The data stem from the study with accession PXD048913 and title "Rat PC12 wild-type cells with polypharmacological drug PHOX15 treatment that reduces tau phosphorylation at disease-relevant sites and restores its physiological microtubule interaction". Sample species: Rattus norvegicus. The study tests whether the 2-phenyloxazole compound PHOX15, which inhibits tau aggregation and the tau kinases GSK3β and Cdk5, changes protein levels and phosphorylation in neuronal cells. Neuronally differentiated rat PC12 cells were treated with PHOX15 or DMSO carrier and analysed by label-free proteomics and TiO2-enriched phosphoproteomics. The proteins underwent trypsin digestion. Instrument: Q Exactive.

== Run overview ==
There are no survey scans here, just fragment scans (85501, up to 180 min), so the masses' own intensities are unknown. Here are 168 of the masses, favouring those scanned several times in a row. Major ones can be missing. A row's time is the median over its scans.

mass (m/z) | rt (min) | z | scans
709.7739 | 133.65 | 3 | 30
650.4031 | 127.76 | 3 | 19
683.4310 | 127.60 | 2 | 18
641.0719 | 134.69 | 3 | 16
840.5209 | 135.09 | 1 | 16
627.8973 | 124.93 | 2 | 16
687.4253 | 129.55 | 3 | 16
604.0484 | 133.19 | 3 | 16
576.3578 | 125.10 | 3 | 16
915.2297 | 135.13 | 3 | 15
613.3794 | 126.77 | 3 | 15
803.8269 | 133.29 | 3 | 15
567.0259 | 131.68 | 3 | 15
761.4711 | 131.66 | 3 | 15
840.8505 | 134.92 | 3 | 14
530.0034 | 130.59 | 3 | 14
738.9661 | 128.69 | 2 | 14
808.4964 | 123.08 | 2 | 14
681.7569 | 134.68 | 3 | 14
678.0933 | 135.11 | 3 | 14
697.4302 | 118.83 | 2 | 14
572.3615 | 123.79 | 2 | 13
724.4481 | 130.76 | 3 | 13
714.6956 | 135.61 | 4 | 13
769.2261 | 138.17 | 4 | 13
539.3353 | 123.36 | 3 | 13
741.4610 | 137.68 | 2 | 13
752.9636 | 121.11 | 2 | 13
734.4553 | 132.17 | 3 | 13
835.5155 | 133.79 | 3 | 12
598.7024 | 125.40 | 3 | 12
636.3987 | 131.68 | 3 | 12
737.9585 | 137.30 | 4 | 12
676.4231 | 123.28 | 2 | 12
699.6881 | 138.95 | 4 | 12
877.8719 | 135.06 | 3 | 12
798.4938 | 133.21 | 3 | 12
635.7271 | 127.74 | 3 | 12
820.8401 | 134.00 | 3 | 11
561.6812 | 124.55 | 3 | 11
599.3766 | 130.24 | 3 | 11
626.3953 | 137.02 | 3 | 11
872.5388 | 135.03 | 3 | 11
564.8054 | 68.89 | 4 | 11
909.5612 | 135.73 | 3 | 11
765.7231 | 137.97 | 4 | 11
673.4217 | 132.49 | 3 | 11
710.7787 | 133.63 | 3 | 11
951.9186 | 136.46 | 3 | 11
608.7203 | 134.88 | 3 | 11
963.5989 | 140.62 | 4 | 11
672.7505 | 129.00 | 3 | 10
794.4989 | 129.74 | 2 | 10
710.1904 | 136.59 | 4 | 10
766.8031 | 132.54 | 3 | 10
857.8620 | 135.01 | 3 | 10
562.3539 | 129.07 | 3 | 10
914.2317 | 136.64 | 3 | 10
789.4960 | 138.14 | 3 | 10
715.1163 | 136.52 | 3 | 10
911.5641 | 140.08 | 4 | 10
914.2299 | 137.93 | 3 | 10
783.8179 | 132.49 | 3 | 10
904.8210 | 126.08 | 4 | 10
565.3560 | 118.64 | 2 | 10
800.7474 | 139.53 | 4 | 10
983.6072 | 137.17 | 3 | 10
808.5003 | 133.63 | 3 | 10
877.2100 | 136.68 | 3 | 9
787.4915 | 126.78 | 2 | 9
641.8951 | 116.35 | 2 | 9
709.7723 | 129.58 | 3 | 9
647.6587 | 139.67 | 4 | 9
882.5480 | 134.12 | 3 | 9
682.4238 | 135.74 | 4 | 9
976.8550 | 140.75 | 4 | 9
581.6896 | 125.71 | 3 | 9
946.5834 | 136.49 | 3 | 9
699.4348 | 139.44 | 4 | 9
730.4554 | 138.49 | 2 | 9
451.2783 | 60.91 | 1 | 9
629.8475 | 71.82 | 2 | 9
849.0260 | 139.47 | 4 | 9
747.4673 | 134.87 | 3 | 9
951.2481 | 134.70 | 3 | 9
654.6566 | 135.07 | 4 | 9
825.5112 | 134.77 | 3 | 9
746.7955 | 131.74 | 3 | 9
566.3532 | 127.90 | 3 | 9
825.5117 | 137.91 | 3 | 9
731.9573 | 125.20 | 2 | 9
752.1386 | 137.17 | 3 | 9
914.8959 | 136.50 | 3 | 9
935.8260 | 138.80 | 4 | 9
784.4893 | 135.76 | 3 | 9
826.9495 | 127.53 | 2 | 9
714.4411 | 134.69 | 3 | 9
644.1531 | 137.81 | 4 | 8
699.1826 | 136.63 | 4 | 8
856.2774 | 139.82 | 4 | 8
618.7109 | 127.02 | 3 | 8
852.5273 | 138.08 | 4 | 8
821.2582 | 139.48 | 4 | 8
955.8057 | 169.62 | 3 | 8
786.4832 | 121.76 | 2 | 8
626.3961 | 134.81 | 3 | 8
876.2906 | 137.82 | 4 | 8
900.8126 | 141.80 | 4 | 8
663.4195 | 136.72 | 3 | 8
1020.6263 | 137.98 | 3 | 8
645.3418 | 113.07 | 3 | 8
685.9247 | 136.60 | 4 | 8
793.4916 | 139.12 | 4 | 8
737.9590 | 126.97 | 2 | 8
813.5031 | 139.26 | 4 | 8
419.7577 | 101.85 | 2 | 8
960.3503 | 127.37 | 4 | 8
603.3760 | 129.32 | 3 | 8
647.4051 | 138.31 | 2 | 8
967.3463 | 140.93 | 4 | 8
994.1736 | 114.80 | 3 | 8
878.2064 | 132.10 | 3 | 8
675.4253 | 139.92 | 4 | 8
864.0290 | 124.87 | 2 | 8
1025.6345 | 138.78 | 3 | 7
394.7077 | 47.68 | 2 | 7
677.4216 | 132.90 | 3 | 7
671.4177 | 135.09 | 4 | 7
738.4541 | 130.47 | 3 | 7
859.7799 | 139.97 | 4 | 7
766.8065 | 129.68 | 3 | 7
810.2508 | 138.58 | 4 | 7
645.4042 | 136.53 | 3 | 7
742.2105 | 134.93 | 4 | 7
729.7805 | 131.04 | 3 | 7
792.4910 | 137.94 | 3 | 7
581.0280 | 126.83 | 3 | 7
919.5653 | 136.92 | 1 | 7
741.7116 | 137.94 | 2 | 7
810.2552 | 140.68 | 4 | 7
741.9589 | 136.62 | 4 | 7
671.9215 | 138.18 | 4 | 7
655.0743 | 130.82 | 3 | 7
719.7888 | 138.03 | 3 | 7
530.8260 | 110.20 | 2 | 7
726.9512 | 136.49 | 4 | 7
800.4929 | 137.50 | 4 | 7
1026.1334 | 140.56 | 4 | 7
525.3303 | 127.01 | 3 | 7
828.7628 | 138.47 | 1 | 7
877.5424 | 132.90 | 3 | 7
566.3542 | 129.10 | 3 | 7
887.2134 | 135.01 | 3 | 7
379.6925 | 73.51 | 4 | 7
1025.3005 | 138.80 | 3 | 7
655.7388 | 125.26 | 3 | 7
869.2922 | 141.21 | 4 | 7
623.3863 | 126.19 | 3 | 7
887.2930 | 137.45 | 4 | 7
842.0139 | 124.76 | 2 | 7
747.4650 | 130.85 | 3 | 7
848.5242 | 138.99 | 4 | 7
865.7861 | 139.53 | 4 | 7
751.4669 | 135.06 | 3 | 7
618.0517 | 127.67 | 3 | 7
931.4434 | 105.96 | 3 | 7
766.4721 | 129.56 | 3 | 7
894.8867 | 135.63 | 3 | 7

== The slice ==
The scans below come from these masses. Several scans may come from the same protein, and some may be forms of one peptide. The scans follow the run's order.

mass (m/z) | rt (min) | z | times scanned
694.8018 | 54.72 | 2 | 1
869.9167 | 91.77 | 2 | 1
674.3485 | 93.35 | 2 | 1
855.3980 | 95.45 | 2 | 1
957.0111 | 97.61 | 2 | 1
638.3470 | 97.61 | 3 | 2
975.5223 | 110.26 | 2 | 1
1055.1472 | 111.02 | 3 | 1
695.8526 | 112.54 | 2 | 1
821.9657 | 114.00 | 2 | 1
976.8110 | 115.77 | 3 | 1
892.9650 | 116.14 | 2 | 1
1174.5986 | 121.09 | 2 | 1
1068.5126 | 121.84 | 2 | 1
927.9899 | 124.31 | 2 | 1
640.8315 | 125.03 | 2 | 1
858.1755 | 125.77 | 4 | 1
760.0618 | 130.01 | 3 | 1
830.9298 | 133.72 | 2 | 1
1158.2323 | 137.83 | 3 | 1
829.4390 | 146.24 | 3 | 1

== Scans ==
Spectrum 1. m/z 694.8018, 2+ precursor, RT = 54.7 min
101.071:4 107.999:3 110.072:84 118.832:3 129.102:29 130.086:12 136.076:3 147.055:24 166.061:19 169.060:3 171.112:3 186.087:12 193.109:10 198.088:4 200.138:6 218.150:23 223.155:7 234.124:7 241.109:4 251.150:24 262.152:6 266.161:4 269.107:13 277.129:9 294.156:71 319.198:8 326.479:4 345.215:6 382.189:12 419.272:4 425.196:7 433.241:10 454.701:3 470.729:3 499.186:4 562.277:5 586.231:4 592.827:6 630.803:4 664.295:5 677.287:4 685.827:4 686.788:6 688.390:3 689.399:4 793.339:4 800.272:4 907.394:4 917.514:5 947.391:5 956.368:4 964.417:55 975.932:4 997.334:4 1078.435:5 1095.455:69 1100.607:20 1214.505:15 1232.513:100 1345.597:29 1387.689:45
Peptide: (carb)-IHMGNC(cam)AENTAK (confidence 85%)
From: Acetyl-CoA acetyltransferase, mitochondrial (Acat1, P17764)
Fragment assignments:
101.071 4 unknown
107.999 3 unknown
110.072 84 immonium H
118.832 3 unknown
129.102 29 a1
130.086 12 y1-NH3
136.076 3 unknown
147.055 24 unknown
166.061 19 unknown
169.060 3 unknown
171.112 3 unknown
186.087 12 unknown
193.109 10 unknown
198.088 4 unknown
200.138 6 y2-H2O
218.150 23 y2
223.155 7 unknown
234.124 7 unknown
241.109 4 unknown
251.150 24 unknown
262.152 6 unknown
266.161 4 a2
269.107 13 int. HM
277.129 9 unknown
294.156 71 b2
319.198 8 y3
326.479 4 unknown
345.215 6 unknown
382.189 12 unknown
419.272 4 unknown
425.196 7 b3
433.241 10 y4
454.701 3 unknown
470.729 3 unknown
499.186 4 unknown
562.277 5 y5
586.231 4 b10²⁺
592.827 6 unknown
630.803 4 unknown
664.295 5 unknown
677.287 4 unknown
685.827 4 unknown
686.788 6 unknown
688.390 3 unknown
689.399 4 unknown
793.339 4 unknown
800.272 4 unknown
907.394 4 y8
917.514 5 unknown
947.391 5 y9-NH3
956.368 4 b8
964.417 55 y9
975.932 4 unknown
997.334 4 unknown
1078.435 5 y10-NH3
1095.455 69 y10
1100.607 20 unknown
1214.505 15 y11-H2O
1232.513 100 y11
1345.597 29 unknown
1387.689 45 unknown

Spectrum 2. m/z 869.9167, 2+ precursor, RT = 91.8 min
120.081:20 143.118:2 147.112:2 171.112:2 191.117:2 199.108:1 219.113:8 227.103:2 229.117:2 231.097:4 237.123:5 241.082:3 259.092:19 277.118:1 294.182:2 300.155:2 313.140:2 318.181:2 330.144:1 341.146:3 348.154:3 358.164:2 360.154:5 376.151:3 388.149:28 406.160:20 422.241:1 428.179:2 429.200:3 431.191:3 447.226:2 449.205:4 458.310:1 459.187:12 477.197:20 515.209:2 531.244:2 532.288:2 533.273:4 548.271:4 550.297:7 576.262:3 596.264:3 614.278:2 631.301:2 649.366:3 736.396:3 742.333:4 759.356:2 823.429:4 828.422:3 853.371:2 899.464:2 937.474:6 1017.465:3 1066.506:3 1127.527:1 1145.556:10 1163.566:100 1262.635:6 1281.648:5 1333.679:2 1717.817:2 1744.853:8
Peptide: EEFAVPENSSVQQFK (confidence 99%)
From: Ubiquilin 1, isoform CRA_b (Ubqln1, A6KAL1)
Fragment assignments:
120.081 20 immonium F
143.118 2 int. AV-CO
147.112 2 y1
171.112 2 int. AV
191.117 2 int. FA-CO
199.108 1 int. PE-CO
219.113 8 int. FA
227.103 2 int. PE
229.117 2 unknown
231.097 4 a2
237.123 5 unknown
241.082 3 b2-H2O
259.092 19 b2
277.118 1 int. EF
294.182 2 y2
300.155 2 unknown
313.140 2 unknown
318.181 2 int. FAV
330.144 1 int. EFA-H2O
341.146 3 int. PEN
348.154 3 int. EFA
358.164 2 unknown
360.154 5 unknown
376.151 3 unknown
388.149 28 b3-H2O
406.160 20 b3
422.241 1 y3
428.179 2 int. PENS
429.200 3 unknown
431.191 3 unknown
447.226 2 int. EFAV
449.205 4 a4
458.310 1 unknown
459.187 12 b4-H2O
477.197 20 b4
515.209 2 int. PENSS
531.244 2 unknown
532.288 2 y4-H2O
533.273 4 y4-NH3
548.271 4 a5
550.297 7 y4
576.262 3 b5
596.264 3 unknown
614.278 2 int. PENSSV
631.301 2 unknown
649.366 3 y5
736.396 3 y6
742.333 4 unknown
759.356 2 unknown
823.429 4 y7
828.422 3 unknown
853.371 2 unknown
899.464 2 unknown
937.474 6 y8
1017.465 3 unknown
1066.506 3 y9
1127.527 1 unknown
1145.556 10 y10-H2O
1163.566 100 y10
1262.635 6 y11
1281.648 5 unknown
1333.679 2 y12
1717.817 2 unknown
1744.853 8 unknown

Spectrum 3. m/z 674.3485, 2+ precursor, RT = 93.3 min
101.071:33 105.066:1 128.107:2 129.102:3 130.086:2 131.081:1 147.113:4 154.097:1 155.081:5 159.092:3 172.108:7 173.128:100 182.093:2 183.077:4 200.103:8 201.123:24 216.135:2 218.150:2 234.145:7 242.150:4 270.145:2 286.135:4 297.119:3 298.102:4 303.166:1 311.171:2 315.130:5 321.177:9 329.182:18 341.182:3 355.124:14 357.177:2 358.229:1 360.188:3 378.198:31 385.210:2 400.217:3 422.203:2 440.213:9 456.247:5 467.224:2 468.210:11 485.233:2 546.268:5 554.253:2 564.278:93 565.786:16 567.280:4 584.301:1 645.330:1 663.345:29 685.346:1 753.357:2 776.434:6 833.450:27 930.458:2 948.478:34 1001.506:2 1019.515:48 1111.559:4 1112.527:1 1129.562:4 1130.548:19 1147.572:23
Peptide: SIQADGLVWGSSK (confidence 99%)
From: Elongation factor 1-beta (Eef1b2, A6IPG1)
Fragment assignments:
101.071 33 immonium Q
105.066 1 unknown
128.107 2 unknown
129.102 3 y1-H2O
130.086 2 y1-NH3
131.081 1 unknown
147.113 4 y1
154.097 1 unknown
155.081 5 unknown
159.092 3 immonium W
172.108 7 int. QA-CO
173.128 100 a2
182.093 2 unknown
183.077 4 unknown
200.103 8 int. QA
201.123 24 b2
216.135 2 y2-H2O
218.150 2 unknown
234.145 7 y2
242.150 4 int. IQ
270.145 2 unknown
286.135 4 unknown
297.119 3 unknown
298.102 4 unknown
303.166 1 y3-H2O
311.171 2 b3-H2O
315.130 5 int. QAD
321.177 9 y3
329.182 18 b3
341.182 3 unknown
355.124 14 unknown
357.177 2 int. ADGL
358.229 1 unknown
360.188 3 y4-H2O
378.198 31 y4
385.210 2 int. DGLV
400.217 3 b4
422.203 2 unknown
440.213 9 unknown
456.247 5 unknown
467.224 2 unknown
468.210 11 unknown
485.233 2 unknown
546.268 5 y5-H2O
554.253 2 b6-H2O
564.278 93 y5
565.786 16 unknown
567.280 4 unknown
584.301 1 unknown
645.330 1 y6-H2O
663.345 29 y6
685.346 1 b7
753.357 2 unknown
776.434 6 y7
833.450 27 y8
930.458 2 unknown
948.478 34 y9
1001.506 2 y10-H2O
1019.515 48 y10
1111.559 4 unknown
1112.527 1 unknown
1129.562 4 y11-H2O
1130.548 19 y11-NH3
1147.572 23 y11

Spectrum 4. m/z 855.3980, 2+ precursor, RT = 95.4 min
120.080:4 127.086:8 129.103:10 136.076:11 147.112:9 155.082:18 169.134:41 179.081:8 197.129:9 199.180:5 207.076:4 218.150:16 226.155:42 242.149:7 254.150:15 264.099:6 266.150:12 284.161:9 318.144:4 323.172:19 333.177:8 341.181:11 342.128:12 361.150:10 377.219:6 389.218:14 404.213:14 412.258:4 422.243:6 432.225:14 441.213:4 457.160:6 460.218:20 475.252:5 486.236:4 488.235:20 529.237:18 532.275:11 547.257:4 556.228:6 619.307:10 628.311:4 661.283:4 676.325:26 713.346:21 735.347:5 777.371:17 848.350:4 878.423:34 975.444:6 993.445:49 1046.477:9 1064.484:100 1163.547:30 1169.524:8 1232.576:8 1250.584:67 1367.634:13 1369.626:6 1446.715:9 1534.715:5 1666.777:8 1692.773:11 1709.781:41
Peptide: (carb)-YGPVSVADTTGSGAADAK (confidence 85%)
From: Elongation factor 1-beta (Eef1b2, A6IPG1)
Fragment assignments:
120.080 4 unknown
127.086 8 int. GP-CO
129.103 10 y1-H2O
136.076 11 immonium Y
147.112 9 y1
155.082 18 int. GP
169.134 41 int. PV-CO
179.081 8 a1
197.129 9 int. PV
199.180 5 unknown
207.076 4 b1
218.150 16 y2
226.155 42 unknown
242.149 7 unknown
254.150 15 int. GPV
264.099 6 b2
266.150 12 int. PVS-H2O
284.161 9 int. PVS
318.144 4 unknown
323.172 19 unknown
333.177 8 y3
341.181 11 int. GPVS
342.128 12 unknown
361.150 10 b3
377.219 6 unknown
389.218 14 unknown
404.213 14 y4
412.258 4 unknown
422.243 6 unknown
432.225 14 a4
441.213 4 unknown
457.160 6 unknown
460.218 20 b4
475.252 5 y5
486.236 4 unknown
488.235 20 unknown
529.237 18 b5-H2O
532.275 11 y6
547.257 4 b5
556.228 6 unknown
619.307 10 y7
628.311 4 b6-H2O
661.283 4 unknown
676.325 26 y8
713.346 21 unknown
735.347 5 unknown
777.371 17 y9
848.350 4 unknown
878.423 34 y10
975.444 6 y11-H2O
993.445 49 y11
1046.477 9 y12-H2O
1064.484 100 y12
1163.547 30 y13
1169.524 8 unknown
1232.576 8 y14-H2O
1250.584 67 y14
1367.634 13 unknown
1369.626 6 unknown
1446.715 9 y16
1534.715 5 unknown
1666.777 8 unknown
1692.773 11 unknown
1709.781 41 unknown

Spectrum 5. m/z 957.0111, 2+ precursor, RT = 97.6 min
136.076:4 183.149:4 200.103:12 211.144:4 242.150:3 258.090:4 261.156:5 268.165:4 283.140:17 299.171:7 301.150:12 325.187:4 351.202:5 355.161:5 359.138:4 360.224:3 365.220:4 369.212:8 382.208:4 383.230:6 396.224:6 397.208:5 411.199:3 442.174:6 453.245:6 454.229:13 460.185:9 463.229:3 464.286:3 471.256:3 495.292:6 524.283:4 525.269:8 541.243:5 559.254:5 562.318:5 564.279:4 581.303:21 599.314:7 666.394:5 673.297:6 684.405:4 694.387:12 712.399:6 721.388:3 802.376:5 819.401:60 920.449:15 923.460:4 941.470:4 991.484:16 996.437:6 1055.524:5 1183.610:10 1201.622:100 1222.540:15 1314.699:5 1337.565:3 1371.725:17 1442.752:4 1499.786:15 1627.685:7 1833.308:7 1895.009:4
Peptide: QATLGAGLPIATPC(cam)TTVNK (confidence 99%)
From: Acetyl-CoA acetyltransferase, mitochondrial (Acat1, P17764)
Fragment assignments:
136.076 4 unknown
183.149 4 int. LP-CO
200.103 12 b2
211.144 4 int. LP
242.150 3 int. LGA
258.090 4 int. PC(cam)
261.156 5 y2
268.165 4 int. GLP
283.140 17 b3-H2O
299.171 7 int. LGAG
301.150 12 b3
325.187 4 unknown
351.202 5 unknown
355.161 5 unknown
359.138 4 int. TPC(cam)
360.224 3 y3
365.220 4 unknown
369.212 8 unknown
382.208 4 unknown
383.230 6 int. PIAT
396.224 6 b4-H2O
397.208 5 b4-NH3
411.199 3 unknown
442.174 6 unknown
453.245 6 b5-H2O
454.229 13 b5-NH3
460.185 9 int. TPC(cam)T
463.229 3 unknown
464.286 3 unknown
471.256 3 b5
495.292 6 unknown
524.283 4 b6-H2O
525.269 8 b6-NH3
541.243 5 unknown
559.254 5 int. PC(cam)TTV
562.318 5 y5
564.279 4 unknown
581.303 21 b7-H2O
599.314 7 b7
666.394 5 unknown
673.297 6 int. PC(cam)TTVN
684.405 4 a8
694.387 12 b8-H2O
712.399 6 b8
721.388 3 unknown
802.376 5 y7-NH3
819.401 60 y7
920.449 15 y8
923.460 4 unknown
941.470 4 unknown
991.484 16 y9
996.437 6 unknown
1055.524 5 unknown
1183.610 10 y11-H2O
1201.622 100 y11
1222.540 15 unknown
1314.699 5 y12
1337.565 3 unknown
1371.725 17 y13
1442.752 4 y14
1499.786 15 y15
1627.685 7 unknown
1833.308 7 unknown
1895.009 4 unknown
Probable co-eluting peptide: MKPEGAIQNNDGLYDPEC(cam)DEQGLFK (3+), giving y4 464.286, y6 721.388, y8 996.437, y10 1222.540, y11 1337.565

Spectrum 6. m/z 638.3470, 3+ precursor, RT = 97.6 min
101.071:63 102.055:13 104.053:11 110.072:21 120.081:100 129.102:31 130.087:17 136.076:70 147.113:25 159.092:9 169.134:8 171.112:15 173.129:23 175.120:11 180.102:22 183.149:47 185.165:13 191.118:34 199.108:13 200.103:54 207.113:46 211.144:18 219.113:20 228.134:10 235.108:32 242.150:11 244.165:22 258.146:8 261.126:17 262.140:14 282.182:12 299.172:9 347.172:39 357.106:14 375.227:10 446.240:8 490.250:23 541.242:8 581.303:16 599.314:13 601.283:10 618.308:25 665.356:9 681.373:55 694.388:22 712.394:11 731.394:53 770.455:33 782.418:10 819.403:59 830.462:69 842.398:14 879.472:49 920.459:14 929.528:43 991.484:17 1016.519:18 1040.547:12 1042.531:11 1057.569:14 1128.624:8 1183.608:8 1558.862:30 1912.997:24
Same neutral mass as scan 5, in a different charge state and at about the same time. The peaks in common include that scan's b2, b7, b8, y7, y8 and y9.
Peptide: QATLGAGLPIATPC(cam)TTVNK (confidence 90%)
From: Acetyl-CoA acetyltransferase, mitochondrial (Acat1, P17764)
Fragment assignments:
101.071 63 a1
102.055 13 unknown
104.053 11 unknown
110.072 21 unknown
120.081 100 unknown
129.102 31 y1-H2O
130.087 17 y1-NH3
136.076 70 unknown
147.113 25 y1
159.092 9 unknown
169.134 8 unknown
171.112 15 unknown
173.129 23 unknown
175.120 11 unknown
180.102 22 unknown
183.149 47 unknown
185.165 13 unknown
191.118 34 unknown
199.108 13 unknown
200.103 54 b2
207.113 46 unknown
211.144 18 unknown
219.113 20 unknown
228.134 10 unknown
235.108 32 unknown
242.150 11 int. LGA
244.165 22 unknown
258.146 8 unknown
261.126 17 unknown
262.140 14 unknown
282.182 12 int. PIA
299.172 9 int. LGAG
347.172 39 unknown
357.106 14 unknown
375.227 10 unknown
446.240 8 unknown
490.250 23 unknown
541.242 8 unknown
581.303 16 b7-H2O
599.314 13 b7
601.283 10 unknown
618.308 25 unknown
665.356 9 unknown
681.373 55 unknown
694.388 22 b8-H2O
712.394 11 b8
731.394 53 unknown
770.455 33 unknown
782.418 10 unknown
819.403 59 y7
830.462 69 unknown
842.398 14 unknown
879.472 49 unknown
920.459 14 y8
929.528 43 unknown
991.484 17 y9
1016.519 18 unknown
1040.547 12 unknown
1042.531 11 unknown
1057.569 14 unknown
1128.624 8 unknown
1183.608 8 y11-H2O
1558.862 30 unknown
1912.997 24 unknown
Probable co-eluting peptide: FAQVVLQDLDK (2+), giving b2 219.113, y2 262.140, b3 347.172, y3 375.227, b4 446.240, y4 490.250, y5 618.308, y6 731.394, y7 830.462, y8 929.528, y10 1128.624

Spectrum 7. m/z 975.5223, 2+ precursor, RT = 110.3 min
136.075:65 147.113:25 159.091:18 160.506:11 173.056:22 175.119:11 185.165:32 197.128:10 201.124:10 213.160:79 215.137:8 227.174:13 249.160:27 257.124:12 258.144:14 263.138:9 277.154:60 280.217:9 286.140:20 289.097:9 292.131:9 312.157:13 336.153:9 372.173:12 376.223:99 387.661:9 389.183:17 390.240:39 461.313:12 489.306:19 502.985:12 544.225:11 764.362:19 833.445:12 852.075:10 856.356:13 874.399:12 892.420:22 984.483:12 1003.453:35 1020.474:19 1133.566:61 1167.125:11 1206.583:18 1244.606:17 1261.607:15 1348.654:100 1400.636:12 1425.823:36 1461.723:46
Peptide: VLYLLSQLQQC(cam)QVTEK (confidence 99%)
From: Kinesin family member 4A (Kif4a, E9PSJ3)
Fragment assignments:
136.075 65 immonium Y
147.113 25 y1
159.091 18 unknown
160.506 11 unknown
173.056 22 unknown
175.119 11 unknown
185.165 32 a2
197.128 10 unknown
201.124 10 int. LS
213.160 79 b2
215.137 8 unknown
227.174 13 int. LL
249.160 27 int. LY-CO
257.124 12 int. QQ
258.144 14 y2-H2O
263.138 9 unknown
277.154 60 int. LY
280.217 9 unknown
286.140 20 unknown
289.097 9 int. QC(cam)
292.131 9 unknown
312.157 13 unknown
336.153 9 unknown
372.173 12 unknown
376.223 99 b3
387.661 9 unknown
389.183 17 unknown
390.240 39 int. LYL
461.313 12 a4
489.306 19 b4
502.985 12 unknown
544.225 11 unknown
764.362 19 y6
833.445 12 unknown
852.075 10 unknown
856.356 13 unknown
874.399 12 unknown
892.420 22 y7
984.483 12 unknown
1003.453 35 y8-NH3
1020.474 19 y8
1133.566 61 y9
1167.125 11 unknown
1206.583 18 unknown
1244.606 17 y10-NH3
1261.607 15 unknown
1348.654 100 y11
1400.636 12 unknown
1425.823 36 unknown
1461.723 46 unknown

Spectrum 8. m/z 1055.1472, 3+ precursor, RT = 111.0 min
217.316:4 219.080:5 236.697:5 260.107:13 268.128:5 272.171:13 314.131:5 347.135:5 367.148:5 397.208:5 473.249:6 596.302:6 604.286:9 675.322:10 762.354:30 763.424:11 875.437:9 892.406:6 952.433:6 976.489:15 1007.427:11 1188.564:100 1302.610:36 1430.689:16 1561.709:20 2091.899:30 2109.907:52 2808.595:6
Peptide: SMMQSLSQNPDLAAQMQNPDTLSAMSNPR (confidence 90%)
From: Ubiquilin 1, isoform CRA_b (Ubqln1, A6KAL1)
Fragment assignments:
217.316 4 unknown
219.080 5 b2
236.697 5 unknown
260.107 13 int. MQ
268.128 5 unknown
272.171 13 y2
314.131 5 unknown
347.135 5 int. MQS
367.148 5 unknown
397.208 5 int. PDLA
473.249 6 y4
596.302 6 int. PDLAAQ
604.286 9 y5
675.322 10 y6
762.354 30 y7
763.424 11 unknown
875.437 9 y8
892.406 6 unknown
952.433 6 unknown
976.489 15 y9
1007.427 11 b9
1188.564 100 y11
1302.610 36 y12
1430.689 16 unknown
1561.709 20 y14
2091.899 30 unknown
2109.907 52 unknown
2808.595 6 unknown

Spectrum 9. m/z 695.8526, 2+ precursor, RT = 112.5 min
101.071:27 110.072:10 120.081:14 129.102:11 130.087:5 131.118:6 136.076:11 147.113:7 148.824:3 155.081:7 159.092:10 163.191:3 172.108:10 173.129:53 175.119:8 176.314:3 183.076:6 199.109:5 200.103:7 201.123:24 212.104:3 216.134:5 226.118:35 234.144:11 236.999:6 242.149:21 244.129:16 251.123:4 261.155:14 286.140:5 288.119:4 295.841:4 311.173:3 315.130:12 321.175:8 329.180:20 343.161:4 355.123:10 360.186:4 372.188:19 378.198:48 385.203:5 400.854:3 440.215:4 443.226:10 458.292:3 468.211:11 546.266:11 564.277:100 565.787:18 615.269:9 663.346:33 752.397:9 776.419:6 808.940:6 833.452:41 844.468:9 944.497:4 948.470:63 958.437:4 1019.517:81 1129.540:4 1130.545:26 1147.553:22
Against scan 3, this peptide measures about 43.01 Da heavier. Shared peaks include scan 3's y3, y4, y5, y6, y7, y8, y9 and y10. Shifted by that mass: scan 3's b2 to 244.129, b3 to 372.188, b4 to 443.226.
Peptide: (carb)-SIQADGLVWGSSK (confidence 90%)
From: Elongation factor 1-beta (Eef1b2, A6IPG1)
Fragment assignments:
101.071 27 immonium Q
110.072 10 unknown
120.081 14 unknown
129.102 11 y1-H2O
130.087 5 y1-NH3
131.118 6 unknown
136.076 11 unknown
147.113 7 y1
148.824 3 unknown
155.081 7 unknown
159.092 10 immonium W
163.191 3 unknown
172.108 10 int. QA-CO
173.129 53 unknown
175.119 8 unknown
176.314 3 unknown
183.076 6 unknown
199.109 5 unknown
200.103 7 int. QA
201.123 24 unknown
212.104 3 unknown
216.134 5 a2
226.118 35 b2-H2O
234.144 11 y2
236.999 6 unknown
242.149 21 int. IQ
244.129 16 b2
251.123 4 unknown
261.155 14 unknown
286.140 5 int. DGL
288.119 4 unknown
295.841 4 unknown
311.173 3 unknown
315.130 12 int. QAD
321.175 8 y3
329.180 20 unknown
343.161 4 unknown
355.123 10 unknown
360.186 4 y4-H2O
372.188 19 b3
378.198 48 y4
385.203 5 unknown
400.854 3 unknown
440.215 4 unknown
443.226 10 b4
458.292 3 unknown
468.211 11 unknown
546.266 11 y5-H2O
564.277 100 y5
565.787 18 unknown
615.269 9 b6
663.346 33 y6
752.397 9 unknown
776.419 6 y7
808.940 6 unknown
833.452 41 y8
844.468 9 unknown
944.497 4 unknown
948.470 63 y9
958.437 4 unknown
1019.517 81 y10
1129.540 4 unknown
1130.545 26 y11-NH3
1147.553 22 unknown

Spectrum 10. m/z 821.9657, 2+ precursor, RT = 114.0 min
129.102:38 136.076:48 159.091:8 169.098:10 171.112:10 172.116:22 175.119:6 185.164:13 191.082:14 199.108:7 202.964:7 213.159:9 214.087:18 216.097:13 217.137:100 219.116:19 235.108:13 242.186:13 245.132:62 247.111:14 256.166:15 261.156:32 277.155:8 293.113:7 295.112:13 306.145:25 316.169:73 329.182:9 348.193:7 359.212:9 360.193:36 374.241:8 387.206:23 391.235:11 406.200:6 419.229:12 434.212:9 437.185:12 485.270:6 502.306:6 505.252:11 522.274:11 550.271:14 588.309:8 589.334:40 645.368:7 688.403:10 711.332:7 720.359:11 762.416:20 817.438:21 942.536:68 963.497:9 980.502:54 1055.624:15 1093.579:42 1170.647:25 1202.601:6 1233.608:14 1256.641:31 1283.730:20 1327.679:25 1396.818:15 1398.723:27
Peptide: M(ox)VLLDLPSIGSQVVR (confidence 99%)
From: Vacuolar protein sorting-associated protein 53 homolog (Vps53, A6HGU5)
Fragment assignments:
129.102 38 unknown
136.076 48 unknown
159.091 8 unknown
169.098 10 unknown
171.112 10 unknown
172.116 22 unknown
175.119 6 y1
185.164 13 unknown
191.082 14 unknown
199.108 7 unknown
202.964 7 unknown
213.159 9 unknown
214.087 18 unknown
216.097 13 unknown
217.137 100 unknown
219.116 19 a2
235.108 13 unknown
242.186 13 unknown
245.132 62 unknown
247.111 14 b2
256.166 15 unknown
261.156 32 unknown
277.155 8 unknown
293.113 7 unknown
295.112 13 unknown
306.145 25 unknown
316.169 73 unknown
329.182 9 unknown
348.193 7 unknown
359.212 9 unknown
360.193 36 b3
374.241 8 unknown
387.206 23 unknown
391.235 11 unknown
406.200 6 unknown
419.229 12 unknown
434.212 9 unknown
437.185 12 unknown
485.270 6 unknown
502.306 6 unknown
505.252 11 unknown
522.274 11 unknown
550.271 14 unknown
588.309 8 b5
589.334 40 unknown
645.368 7 y6
688.403 10 unknown
711.332 7 unknown
720.359 11 unknown
762.416 20 unknown
817.438 21 unknown
942.536 68 y9
963.497 9 unknown
980.502 54 unknown
1055.624 15 y10
1093.579 42 unknown
1170.647 25 y11
1202.601 6 unknown
1233.608 14 unknown
1256.641 31 unknown
1283.730 20 y12
1327.679 25 unknown
1396.818 15 y13
1398.723 27 unknown
Probable co-eluting peptide: MLAAYLYEVSQLKN (2+), giving b2 245.132, y2 261.156, b3 316.169, y3 374.241, b4 387.206, b5 550.271, y5 589.334, y6 688.403, y7 817.438, y8 980.502, y12 1398.723

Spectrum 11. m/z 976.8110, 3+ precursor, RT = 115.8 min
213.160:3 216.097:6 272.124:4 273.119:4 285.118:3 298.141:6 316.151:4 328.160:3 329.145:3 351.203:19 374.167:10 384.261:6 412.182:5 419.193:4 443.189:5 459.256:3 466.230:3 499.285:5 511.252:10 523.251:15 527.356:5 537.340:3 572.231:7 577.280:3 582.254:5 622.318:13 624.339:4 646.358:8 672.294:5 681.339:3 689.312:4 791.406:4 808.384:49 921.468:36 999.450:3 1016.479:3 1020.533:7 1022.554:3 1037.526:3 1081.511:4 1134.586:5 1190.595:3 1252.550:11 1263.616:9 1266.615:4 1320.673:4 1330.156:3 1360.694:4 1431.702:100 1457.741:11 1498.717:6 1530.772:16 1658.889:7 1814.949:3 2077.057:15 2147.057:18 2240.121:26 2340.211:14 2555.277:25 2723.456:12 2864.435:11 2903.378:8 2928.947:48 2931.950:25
Peptide: ASNTSEVYFDGVKVPAENVLGEVGDGFK (confidence 99%)
From: Very long-chain specific acyl-CoA dehydrogenase, mitochondrial (Acadvl, P45953)
Fragment assignments:
213.160 3 int. VL
216.097 6 int. NT
272.124 4 int. DGV
273.119 4 b3
285.118 3 unknown
298.141 6 int. PAE
316.151 4 int. SEV
328.160 3 unknown
329.145 3 int. VGDG
351.203 19 y3
374.167 10 b4
384.261 6 int. GVKV
412.182 5 int. PAEN
419.193 4 int. FDGV
443.189 5 b5-H2O
459.256 3 unknown
466.230 3 y4
499.285 5 unknown
511.252 10 int. PAENV
523.251 15 y5
527.356 5 unknown
537.340 3 unknown
572.231 7 b6-H2O
577.280 3 unknown
582.254 5 unknown
622.318 13 y6
624.339 4 int. PAENVL
646.358 8 unknown
672.294 5 b7-NH3
681.339 3 unknown
689.312 4 b7
791.406 4 unknown
808.384 49 y8
921.468 36 y9
999.450 3 b9
1016.479 3 unknown
1020.533 7 y10
1022.554 3 unknown
1037.526 3 unknown
1081.511 4 unknown
1134.586 5 y11
1190.595 3 unknown
1252.550 11 b12-H2O
1263.616 9 y12
1266.615 4 unknown
1320.673 4 unknown
1330.156 3 unknown
1360.694 4 unknown
1431.702 100 y14
1457.741 11 unknown
1498.717 6 unknown
1530.772 16 y15
1658.889 7 y16
1814.949 3 y18
2077.057 15 y20
2147.057 18 unknown
2240.121 26 y21
2340.211 14 unknown
2555.277 25 y24
2723.456 12 unknown
2864.435 11 unknown
2903.378 8 unknown
2928.947 48 unknown
2931.950 25 unknown

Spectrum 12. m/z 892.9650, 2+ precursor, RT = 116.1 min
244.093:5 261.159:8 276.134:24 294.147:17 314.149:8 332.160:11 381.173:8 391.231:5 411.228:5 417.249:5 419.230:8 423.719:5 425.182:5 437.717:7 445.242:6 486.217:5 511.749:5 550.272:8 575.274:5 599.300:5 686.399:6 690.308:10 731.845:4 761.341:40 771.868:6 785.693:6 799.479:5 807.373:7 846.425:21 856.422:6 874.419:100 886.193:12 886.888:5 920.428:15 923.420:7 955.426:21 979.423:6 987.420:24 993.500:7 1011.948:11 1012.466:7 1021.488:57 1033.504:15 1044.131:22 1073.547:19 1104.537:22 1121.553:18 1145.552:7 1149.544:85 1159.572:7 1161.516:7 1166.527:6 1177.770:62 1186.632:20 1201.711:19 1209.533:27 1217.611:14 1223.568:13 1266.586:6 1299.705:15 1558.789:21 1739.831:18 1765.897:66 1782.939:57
Peptide: ENIEIIC(cam)NLQQAIAR (confidence 90%)
From: Kinesin family member 4A (Kif4a, E9PSJ3)
Fragment assignments:
244.093 5 b2
261.159 8 unknown
276.134 24 unknown
294.147 17 unknown
314.149 8 unknown
332.160 11 unknown
381.173 8 unknown
391.231 5 unknown
411.228 5 unknown
417.249 5 unknown
419.230 8 unknown
423.719 5 unknown
425.182 5 unknown
437.717 7 unknown
445.242 6 unknown
486.217 5 b4
511.749 5 unknown
550.272 8 unknown
575.274 5 unknown
599.300 5 b5
686.399 6 y6
690.308 10 unknown
731.845 4 unknown
761.341 40 unknown
771.868 6 unknown
785.693 6 unknown
799.479 5 y7
807.373 7 unknown
846.425 21 unknown
856.422 6 unknown
874.419 100 unknown
886.193 12 unknown
886.888 5 unknown
920.428 15 unknown
923.420 7 unknown
955.426 21 unknown
979.423 6 unknown
987.420 24 unknown
993.500 7 unknown
1011.948 11 unknown
1012.466 7 unknown
1021.488 57 unknown
1033.504 15 unknown
1044.131 22 unknown
1073.547 19 y9
1104.537 22 unknown
1121.553 18 unknown
1145.552 7 unknown
1149.544 85 unknown
1159.572 7 unknown
1161.516 7 unknown
1166.527 6 unknown
1177.770 62 unknown
1186.632 20 y10
1201.711 19 unknown
1209.533 27 unknown
1217.611 14 unknown
1223.568 13 unknown
1266.586 6 unknown
1299.705 15 y11
1558.789 21 unknown
1739.831 18 unknown
1765.897 66 unknown
1782.939 57 unknown
Probable co-eluting peptide: FRC(cam)PEALFQPSFLGM(ox)ESC(cam)GIHETTFNSIM(ox)K (4+), giving y2 294.147, b6 761.341, y7 856.422, b7 874.419, b8 1021.488, b9 1149.544, y10 1223.568

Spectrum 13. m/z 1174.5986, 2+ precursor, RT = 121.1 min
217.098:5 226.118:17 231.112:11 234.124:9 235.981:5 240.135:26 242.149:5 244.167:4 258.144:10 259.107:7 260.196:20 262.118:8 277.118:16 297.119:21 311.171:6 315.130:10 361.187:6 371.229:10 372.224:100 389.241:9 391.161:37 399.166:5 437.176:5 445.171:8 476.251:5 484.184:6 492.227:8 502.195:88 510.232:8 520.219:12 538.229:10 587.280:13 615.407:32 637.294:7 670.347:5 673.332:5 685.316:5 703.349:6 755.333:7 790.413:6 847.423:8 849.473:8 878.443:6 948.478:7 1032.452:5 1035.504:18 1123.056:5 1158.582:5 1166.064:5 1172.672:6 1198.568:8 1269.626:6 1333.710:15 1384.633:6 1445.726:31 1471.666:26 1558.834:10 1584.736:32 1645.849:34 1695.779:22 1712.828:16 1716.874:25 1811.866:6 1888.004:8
Peptide: QGEFGLASIC(cam)NGGGGASAVLIEKL (confidence 90%)
From: Acetyl-CoA acetyltransferase, mitochondrial (Acat1, P17764)
Fragment assignments:
217.098 5 unknown
226.118 17 unknown
231.112 11 unknown
234.124 9 unknown
235.981 5 unknown
240.135 26 int. SAV-H2O
242.149 5 int. GLA
244.167 4 unknown
258.144 10 int. SAV
259.107 7 unknown
260.196 20 y2
262.118 8 unknown
277.118 16 unknown
297.119 21 b3-H2O
311.171 6 unknown
315.130 10 b3
361.187 6 unknown
371.229 10 y3-H2O
372.224 100 unknown
389.241 9 y3
391.161 37 unknown
399.166 5 unknown
437.176 5 unknown
445.171 8 b4-NH3
476.251 5 unknown
484.184 6 unknown
492.227 8 unknown
502.195 88 b5-NH3
510.232 8 unknown
520.219 12 unknown
538.229 10 unknown
587.280 13 unknown
615.407 32 y5
637.294 7 unknown
670.347 5 unknown
673.332 5 unknown
685.316 5 unknown
703.349 6 b7
755.333 7 unknown
790.413 6 unknown
847.423 8 unknown
849.473 8 unknown
878.443 6 unknown
948.478 7 unknown
1032.452 5 unknown
1035.504 18 unknown
1123.056 5 unknown
1158.582 5 unknown
1166.064 5 precursor-NH3²⁺
1172.672 6 unknown
1198.568 8 unknown
1269.626 6 unknown
1333.710 15 unknown
1384.633 6 unknown
1445.726 31 y15
1471.666 26 unknown
1558.834 10 y16
1584.736 32 unknown
1645.849 34 y17
1695.779 22 unknown
1712.828 16 unknown
1716.874 25 y18
1811.866 6 unknown
1888.004 8 unknown
Probable co-eluting peptide: EFNFVQLSDAYSTGSSLMPQK (2+), giving b2 277.118, y3 372.224, b3 391.161, b4 538.229, b5 637.294, y7 790.413, b7 878.443, y9 948.478, y11 1198.568, y13 1384.633, y14 1471.666

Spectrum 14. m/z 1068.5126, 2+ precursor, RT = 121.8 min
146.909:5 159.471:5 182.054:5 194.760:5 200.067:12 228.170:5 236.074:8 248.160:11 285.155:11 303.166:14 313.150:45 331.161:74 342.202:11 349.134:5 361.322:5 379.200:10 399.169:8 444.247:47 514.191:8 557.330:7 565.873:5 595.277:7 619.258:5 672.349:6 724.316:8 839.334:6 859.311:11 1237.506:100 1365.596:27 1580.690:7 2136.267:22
Peptide: (carb)-SSILLDVKPWDDETDMTK (confidence 90%)
From: Elongation factor 1-beta (Eef1b2, A6IPG1)
Fragment assignments:
146.909 5 unknown
159.471 5 unknown
182.054 5 unknown
194.760 5 unknown
200.067 12 b2-H2O
228.170 5 int. VK
236.074 8 unknown
248.160 11 y2
285.155 11 unknown
303.166 14 a3
313.150 45 b3-H2O
331.161 74 b3
342.202 11 int. LLD
349.134 5 unknown
361.322 5 unknown
379.200 10 y3
399.169 8 int. PWD
444.247 47 b4
514.191 8 int. PWDD
557.330 7 b5
565.873 5 unknown
595.277 7 y5
619.258 5 y10²⁺
672.349 6 b6
724.316 8 y6
839.334 6 y7
859.311 11 unknown
1237.506 100 y10
1365.596 27 y11
1580.690 7 unknown
2136.267 22 unknown

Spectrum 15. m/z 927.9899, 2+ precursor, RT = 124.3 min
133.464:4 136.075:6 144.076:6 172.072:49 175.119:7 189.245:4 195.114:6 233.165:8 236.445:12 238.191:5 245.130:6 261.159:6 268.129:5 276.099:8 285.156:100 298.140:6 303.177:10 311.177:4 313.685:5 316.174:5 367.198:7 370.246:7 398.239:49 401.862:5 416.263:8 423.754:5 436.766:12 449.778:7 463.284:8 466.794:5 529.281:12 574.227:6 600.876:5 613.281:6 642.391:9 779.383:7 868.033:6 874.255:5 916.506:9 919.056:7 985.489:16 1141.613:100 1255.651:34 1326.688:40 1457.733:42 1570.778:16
Peptide: (carb)-QLIMANPQMQQLIQR (confidence 90%)
From: Ubiquilin 1, isoform CRA_b (Ubqln1, A6KAL1)
Fragment assignments:
133.464 4 unknown
136.075 6 unknown
144.076 6 a1
172.072 49 b1
175.119 7 y1
189.245 4 unknown
195.114 6 unknown
233.165 8 unknown
236.445 12 unknown
238.191 5 unknown
245.130 6 int. IM
261.159 6 unknown
268.129 5 b2-NH3
276.099 8 unknown
285.156 100 b2
298.140 6 unknown
303.177 10 y2
311.177 4 unknown
313.685 5 unknown
316.174 5 unknown
367.198 7 unknown
370.246 7 a3
398.239 49 b3
401.862 5 unknown
416.263 8 y3
423.754 5 unknown
436.766 12 unknown
449.778 7 unknown
463.284 8 unknown
466.794 5 unknown
529.281 12 b4
574.227 6 unknown
600.876 5 unknown
613.281 6 unknown
642.391 9 unknown
779.383 7 unknown
868.033 6 unknown
874.255 5 unknown
916.506 9 y7
919.056 7 unknown
985.489 16 unknown
1141.613 100 y9
1255.651 34 y10
1326.688 40 y11
1457.733 42 y12
1570.778 16 unknown

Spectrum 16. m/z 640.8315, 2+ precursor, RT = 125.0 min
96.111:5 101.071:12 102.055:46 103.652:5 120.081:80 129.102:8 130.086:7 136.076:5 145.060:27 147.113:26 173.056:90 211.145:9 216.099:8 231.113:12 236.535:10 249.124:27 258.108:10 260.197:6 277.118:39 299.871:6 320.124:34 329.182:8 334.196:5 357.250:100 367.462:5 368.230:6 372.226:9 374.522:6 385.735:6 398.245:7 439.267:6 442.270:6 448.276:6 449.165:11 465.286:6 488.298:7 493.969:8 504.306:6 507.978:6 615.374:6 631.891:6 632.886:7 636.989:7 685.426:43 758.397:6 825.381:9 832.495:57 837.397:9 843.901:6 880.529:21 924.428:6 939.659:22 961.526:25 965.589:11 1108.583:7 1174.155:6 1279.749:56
Peptide: (carb)-EFEFSQLPLK (confidence 90%)
From: Signal recognition particle receptor subunit beta (Q7TP24)
Fragment assignments:
96.111 5 unknown
101.071 12 immonium Q
102.055 46 immonium E
103.652 5 unknown
120.081 80 immonium F
129.102 8 y1-H2O
130.086 7 y1-NH3
136.076 5 unknown
145.060 27 a1
147.113 26 y1
173.056 90 b1
211.145 9 int. LP
216.099 8 int. SQ
231.113 12 unknown
236.535 10 unknown
249.124 27 int. FE-CO
258.108 10 unknown
260.197 6 y2
277.118 39 int. FE
299.871 6 unknown
320.124 34 b2
329.182 8 int. SQL
334.196 5 unknown
357.250 100 y3
367.462 5 unknown
368.230 6 unknown
372.226 9 unknown
374.522 6 unknown
385.735 6 unknown
398.245 7 unknown
439.267 6 unknown
442.270 6 unknown
448.276 6 unknown
449.165 11 b3
465.286 6 unknown
488.298 7 unknown
493.969 8 unknown
504.306 6 unknown
507.978 6 unknown
615.374 6 unknown
631.891 6 unknown
632.886 7 unknown
636.989 7 unknown
685.426 43 y6
758.397 6 unknown
825.381 9 unknown
832.495 57 y7
837.397 9 unknown
843.901 6 unknown
880.529 21 unknown
924.428 6 unknown
939.659 22 unknown
961.526 25 unknown
965.589 11 unknown
1108.583 7 unknown
1174.155 6 unknown
1279.749 56 unknown

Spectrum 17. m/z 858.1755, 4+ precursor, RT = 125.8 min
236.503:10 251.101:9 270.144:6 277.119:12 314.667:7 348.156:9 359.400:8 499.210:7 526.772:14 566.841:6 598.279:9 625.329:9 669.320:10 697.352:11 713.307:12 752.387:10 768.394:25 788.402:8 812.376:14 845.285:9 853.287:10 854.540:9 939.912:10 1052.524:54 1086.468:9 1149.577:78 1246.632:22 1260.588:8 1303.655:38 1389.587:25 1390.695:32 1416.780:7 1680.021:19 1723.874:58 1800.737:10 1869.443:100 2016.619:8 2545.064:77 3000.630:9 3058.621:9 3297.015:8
Peptide: SYIEGYVPSQADVAVFEAISGPPPADLC(cam)HALR (confidence 90%)
From: Elongation factor 1-beta (Eef1b2, A6IPG1)
Fragment assignments:
236.503 10 unknown
251.101 9 b2
270.144 6 unknown
277.119 12 unknown
314.667 7 unknown
348.156 9 int. FEA
359.400 8 unknown
499.210 7 int. PSQAD
526.772 14 y9²⁺
566.841 6 unknown
598.279 9 int. PSQADV
625.329 9 unknown
669.320 10 unknown
697.352 11 unknown
713.307 12 b6
752.387 10 y14²⁺
768.394 25 unknown
788.402 8 unknown
812.376 14 b7
845.285 9 unknown
853.287 10 unknown
854.540 9 unknown
939.912 10 unknown
1052.524 54 y9
1086.468 9 unknown
1149.577 78 y10
1246.632 22 y11
1260.588 8 unknown
1303.655 38 y12
1389.587 25 unknown
1390.695 32 y13
1416.780 7 unknown
1680.021 19 unknown
1723.874 58 unknown
1800.737 10 unknown
1869.443 100 unknown
2016.619 8 unknown
2545.064 77 unknown
3000.630 9 unknown
3058.621 9 unknown
3297.015 8 unknown

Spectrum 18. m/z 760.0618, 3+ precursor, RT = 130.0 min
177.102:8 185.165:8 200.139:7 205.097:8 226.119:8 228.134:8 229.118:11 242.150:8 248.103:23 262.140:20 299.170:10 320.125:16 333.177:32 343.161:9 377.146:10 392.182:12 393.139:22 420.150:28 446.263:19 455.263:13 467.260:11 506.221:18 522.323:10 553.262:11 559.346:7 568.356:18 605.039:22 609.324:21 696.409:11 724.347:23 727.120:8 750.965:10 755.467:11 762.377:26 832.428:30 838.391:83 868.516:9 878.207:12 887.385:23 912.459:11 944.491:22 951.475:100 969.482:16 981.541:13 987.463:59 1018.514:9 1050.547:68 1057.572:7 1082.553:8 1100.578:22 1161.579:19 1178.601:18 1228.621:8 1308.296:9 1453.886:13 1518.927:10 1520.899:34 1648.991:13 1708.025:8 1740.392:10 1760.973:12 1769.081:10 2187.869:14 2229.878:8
Peptide: (carb)-GFGDLKTPAGLQVLNDYLADK (confidence 85%)
From: Elongation factor 1-beta (Eef1b2, A6IPG1)
Fragment assignments:
177.102 8 int. FG-CO
185.165 8 unknown
200.139 7 int. QV-CO
205.097 8 int. FG
226.119 8 int. PAG
228.134 8 int. QV
229.118 11 int. DL
242.150 8 int. LQ
248.103 23 b2
262.140 20 y2
299.170 10 int. GLQ
320.125 16 int. FGD
333.177 32 y3
343.161 9 int. LND
377.146 10 unknown
392.182 12 int. DYL
393.139 22 int. NDY
420.150 28 b4
446.263 19 y4
455.263 13 int. QVLN
467.260 11 int. PAGLQ
506.221 18 int. LNDY
522.323 10 unknown
553.262 11 unknown
559.346 7 unknown
568.356 18 unknown
605.039 22 unknown
609.324 21 y5
696.409 11 unknown
724.347 23 y6
727.120 8 unknown
750.965 10 unknown
755.467 11 unknown
762.377 26 b7
832.428 30 unknown
838.391 83 y7
868.516 9 unknown
878.207 12 unknown
887.385 23 unknown
912.459 11 b9-H2O
944.491 22 unknown
951.475 100 y8
969.482 16 b10-H2O
981.541 13 unknown
987.463 59 unknown
1018.514 9 unknown
1050.547 68 y9
1057.572 7 unknown
1082.553 8 b11-H2O
1100.578 22 b11
1161.579 19 y10-NH3
1178.601 18 y10
1228.621 8 b12
1308.296 9 unknown
1453.886 13 unknown
1518.927 10 unknown
1520.899 34 unknown
1648.991 13 unknown
1708.025 8 unknown
1740.392 10 unknown
1760.973 12 unknown
1769.081 10 unknown
2187.869 14 unknown
2229.878 8 unknown

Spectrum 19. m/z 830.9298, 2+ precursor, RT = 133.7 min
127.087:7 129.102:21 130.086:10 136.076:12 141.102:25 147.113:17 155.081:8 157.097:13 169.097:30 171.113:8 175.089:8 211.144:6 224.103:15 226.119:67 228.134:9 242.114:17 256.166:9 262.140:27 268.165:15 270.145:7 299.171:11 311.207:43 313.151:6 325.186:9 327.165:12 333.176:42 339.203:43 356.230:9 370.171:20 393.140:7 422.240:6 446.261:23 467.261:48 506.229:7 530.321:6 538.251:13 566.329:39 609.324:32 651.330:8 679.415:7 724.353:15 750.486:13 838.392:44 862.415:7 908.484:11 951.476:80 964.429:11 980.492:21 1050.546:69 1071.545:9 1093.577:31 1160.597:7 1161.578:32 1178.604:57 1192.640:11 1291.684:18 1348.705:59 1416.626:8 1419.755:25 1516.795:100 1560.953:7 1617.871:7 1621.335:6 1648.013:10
Against scan 18, the neutral mass is about 617.32 Da lighter. Recurring here: scan 18's y3, y4, y5, y6, y7, y8, y9 and y10.
Peptide: (carb)-TPAGLQVLNDYLADK (confidence 85%)
From: Elongation factor 1-beta (Eef1b2, A6IPG1)
Fragment assignments:
127.087 7 unknown
129.102 21 y1-H2O
130.086 10 y1-NH3
136.076 12 immonium Y
141.102 25 int. PA-CO
147.113 17 y1
155.081 8 unknown
157.097 13 unknown
169.097 30 int. PA
171.113 8 int. GL
175.089 8 unknown
211.144 6 unknown
224.103 15 b2-H2O
226.119 67 int. PAG
228.134 9 int. QV
242.114 17 b2
256.166 9 unknown
262.140 27 y2
268.165 15 unknown
270.145 7 unknown
299.171 11 int. GLQ
311.207 43 unknown
313.151 6 b3
325.186 9 unknown
327.165 12 unknown
333.176 42 y3
339.203 43 int. PAGL
356.230 9 unknown
370.171 20 b4
393.140 7 int. NDY
422.240 6 unknown
446.261 23 y4
467.261 48 int. PAGLQ
506.229 7 unknown
530.321 6 unknown
538.251 13 unknown
566.329 39 int. PAGLQV
609.324 32 y5
651.330 8 unknown
679.415 7 unknown
724.353 15 y6
750.486 13 unknown
838.392 44 y7
862.415 7 unknown
908.484 11 unknown
951.476 80 y8
964.429 11 unknown
980.492 21 unknown
1050.546 69 y9
1071.545 9 unknown
1093.577 31 unknown
1160.597 7 y10-H2O
1161.578 32 y10-NH3
1178.604 57 y10
1192.640 11 unknown
1291.684 18 y11
1348.705 59 y12
1416.626 8 unknown
1419.755 25 y13
1516.795 100 y14
1560.953 7 unknown
1617.871 7 unknown
1621.335 6 unknown
1648.013 10 unknown

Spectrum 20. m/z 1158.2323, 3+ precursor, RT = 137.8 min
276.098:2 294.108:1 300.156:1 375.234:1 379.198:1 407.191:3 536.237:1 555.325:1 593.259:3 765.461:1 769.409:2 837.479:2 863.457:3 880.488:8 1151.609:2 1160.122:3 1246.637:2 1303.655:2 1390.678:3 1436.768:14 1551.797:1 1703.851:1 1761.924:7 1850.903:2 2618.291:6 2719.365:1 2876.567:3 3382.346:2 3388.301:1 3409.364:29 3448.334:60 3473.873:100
Peptide: (carb)-SYIEGYVPSQADVAVFEAISGPPPADLC(cam)HALR (confidence 35%)
From: Elongation factor 1-beta (Eef1b2, A6IPG1), if the peptide is right
Fragment assignments:
276.098 2 b2-H2O
294.108 1 b2
300.156 1 unknown
375.234 1 unknown
379.198 1 a3
407.191 3 b3
536.237 1 b4
555.325 1 unknown
593.259 3 b5
765.461 1 unknown
769.409 2 y6
837.479 2 unknown
863.457 3 unknown
880.488 8 unknown
1151.609 2 unknown
1160.122 3 unknown
1246.637 2 y11
1303.655 2 y12
1390.678 3 y13
1436.768 14 unknown
1551.797 1 unknown
1703.851 1 y16
1761.924 7 unknown
1850.903 2 y17
2618.291 6 y25
2719.365 1 unknown
2876.567 3 unknown
3382.346 2 unknown
3388.301 1 unknown
3409.364 29 unknown
3448.334 60 unknown
3473.873 100 unknown

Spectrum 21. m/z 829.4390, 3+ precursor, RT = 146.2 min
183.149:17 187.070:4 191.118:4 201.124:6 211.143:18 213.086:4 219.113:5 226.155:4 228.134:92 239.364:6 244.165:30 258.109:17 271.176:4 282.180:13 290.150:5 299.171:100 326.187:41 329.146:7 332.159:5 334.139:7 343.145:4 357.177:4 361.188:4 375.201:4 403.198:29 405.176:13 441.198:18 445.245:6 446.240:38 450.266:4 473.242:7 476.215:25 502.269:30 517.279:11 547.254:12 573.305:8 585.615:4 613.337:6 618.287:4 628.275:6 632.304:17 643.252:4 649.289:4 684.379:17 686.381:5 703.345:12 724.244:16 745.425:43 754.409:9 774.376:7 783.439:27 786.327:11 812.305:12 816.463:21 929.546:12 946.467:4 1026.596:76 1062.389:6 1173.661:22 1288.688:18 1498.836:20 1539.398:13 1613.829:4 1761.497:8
Peptide: (carb)-IAAFADAAVDPIDFPLAPAYAVPK (confidence 90%)
From: Acetyl-CoA acetyltransferase, mitochondrial (Acat1, P17764)
Fragment assignments:
183.149 17 int. PI-CO
187.070 4 int. AD
191.118 4 int. AF-CO
201.124 6 unknown
211.143 18 int. PI
213.086 4 int. DP
219.113 5 int. AF
226.155 4 y2-H2O
228.134 92 b2
239.364 6 unknown
244.165 30 y2
258.109 17 int. ADA
271.176 4 a3
282.180 13 int. PLA
290.150 5 int. AAF
299.171 100 b3
326.187 41 unknown
329.146 7 int. ADAA
332.159 5 int. PAY
334.139 7 int. FAD
343.145 4 unknown
357.177 4 int. DAAV
361.188 4 int. AAFA
375.201 4 unknown
403.198 29 int. APAY
405.176 13 int. AFAD
441.198 18 int. DPID
445.245 6 unknown
446.240 38 b4
450.266 4 unknown
473.242 7 int. PIDF
476.215 25 unknown
502.269 30 int. PAYAV
517.279 11 b5
547.254 12 unknown
573.305 8 unknown
585.615 4 unknown
613.337 6 int. PLAPAY
618.287 4 unknown
628.275 6 unknown
632.304 17 b6
643.252 4 unknown
649.289 4 unknown
684.379 17 unknown
686.381 5 unknown
703.345 12 b7
724.244 16 unknown
745.425 43 y7
754.409 9 unknown
774.376 7 b8
783.439 27 unknown
786.327 11 unknown
812.305 12 unknown
816.463 21 y8
929.546 12 y9
946.467 4 unknown
1026.596 76 y10
1062.389 6 unknown
1173.661 22 y11
1288.688 18 y12
1498.836 20 y14
1539.398 13 unknown
1613.829 4 unknown
1761.497 8 unknown

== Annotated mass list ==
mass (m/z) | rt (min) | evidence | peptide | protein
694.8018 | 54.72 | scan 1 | (carb)-IHMGNC(cam)AENTAK | Acat1
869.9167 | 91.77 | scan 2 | EEFAVPENSSVQQFK | Ubqln1
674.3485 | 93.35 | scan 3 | SIQADGLVWGSSK | Eef1b2
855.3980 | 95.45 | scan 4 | (carb)-YGPVSVADTTGSGAADAK | Eef1b2
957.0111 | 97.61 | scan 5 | QATLGAGLPIATPC(cam)TTVNK | Acat1
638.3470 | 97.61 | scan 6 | QATLGAGLPIATPC(cam)TTVNK | Acat1
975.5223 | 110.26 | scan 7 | VLYLLSQLQQC(cam)QVTEK | Kif4a
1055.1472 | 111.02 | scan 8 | SMMQSLSQNPDLAAQMQNPDTLSAMSNPR | Ubqln1
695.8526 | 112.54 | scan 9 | (carb)-SIQADGLVWGSSK | Eef1b2
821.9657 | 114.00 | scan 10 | M(ox)VLLDLPSIGSQVVR | Vps53
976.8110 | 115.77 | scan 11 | ASNTSEVYFDGVKVPAENVLGEVGDGFK | Acadvl
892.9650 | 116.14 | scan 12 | ENIEIIC(cam)NLQQAIAR | Kif4a
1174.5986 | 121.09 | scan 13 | QGEFGLASIC(cam)NGGGGASAVLIEKL | Acat1
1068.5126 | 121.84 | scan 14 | (carb)-SSILLDVKPWDDETDMTK | Eef1b2
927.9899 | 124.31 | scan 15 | (carb)-QLIMANPQMQQLIQR | Ubqln1
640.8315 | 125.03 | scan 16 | (carb)-EFEFSQLPLK | Signal recognition particle receptor subunit beta (Q7TP24)
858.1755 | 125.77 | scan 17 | SYIEGYVPSQADVAVFEAISGPPPADLC(cam)HALR | Eef1b2
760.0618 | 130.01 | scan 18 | (carb)-GFGDLKTPAGLQVLNDYLADK | Eef1b2
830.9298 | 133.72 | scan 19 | (carb)-TPAGLQVLNDYLADK | Eef1b2
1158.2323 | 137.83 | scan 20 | (carb)-SYIEGYVPSQADVAVFEAISGPPPADLC(cam)HALR (only a guess) | Eef1b2, if the peptide is right
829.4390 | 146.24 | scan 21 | (carb)-IAAFADAAVDPIDFPLAPAYAVPK | Acat1

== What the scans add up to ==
- Scans 1, 5, 6, 13 and 21: 4 peptides of Acetyl-CoA acetyltransferase, mitochondrial (Acat1, P17764). These scans cover residues 103-121, 188-199, 309-332 and 401-424 of its 424 residues.
- Scans 2, 8 and 15: 3 peptides of Ubiquilin 1, isoform CRA_b (Ubqln1, A6KAL1). These scans cover residues 39-53, 198-212 and 396-424 of its 554 residues.
- Scans 3, 4, 9, 14, 17, 18 and 19: 6 peptides of Elongation factor 1-beta (Eef1b2, A6IPG1). These scans cover residues 2-54, 79-96, 140-157 and 164-176 of its 225 residues. Scan 20 may belong here too.
- Scans 7 and 12: 2 peptides of Kinesin family member 4A (Kif4a, E9PSJ3). These scans cover residues 462-476 and 932-947 of its 1231 residues.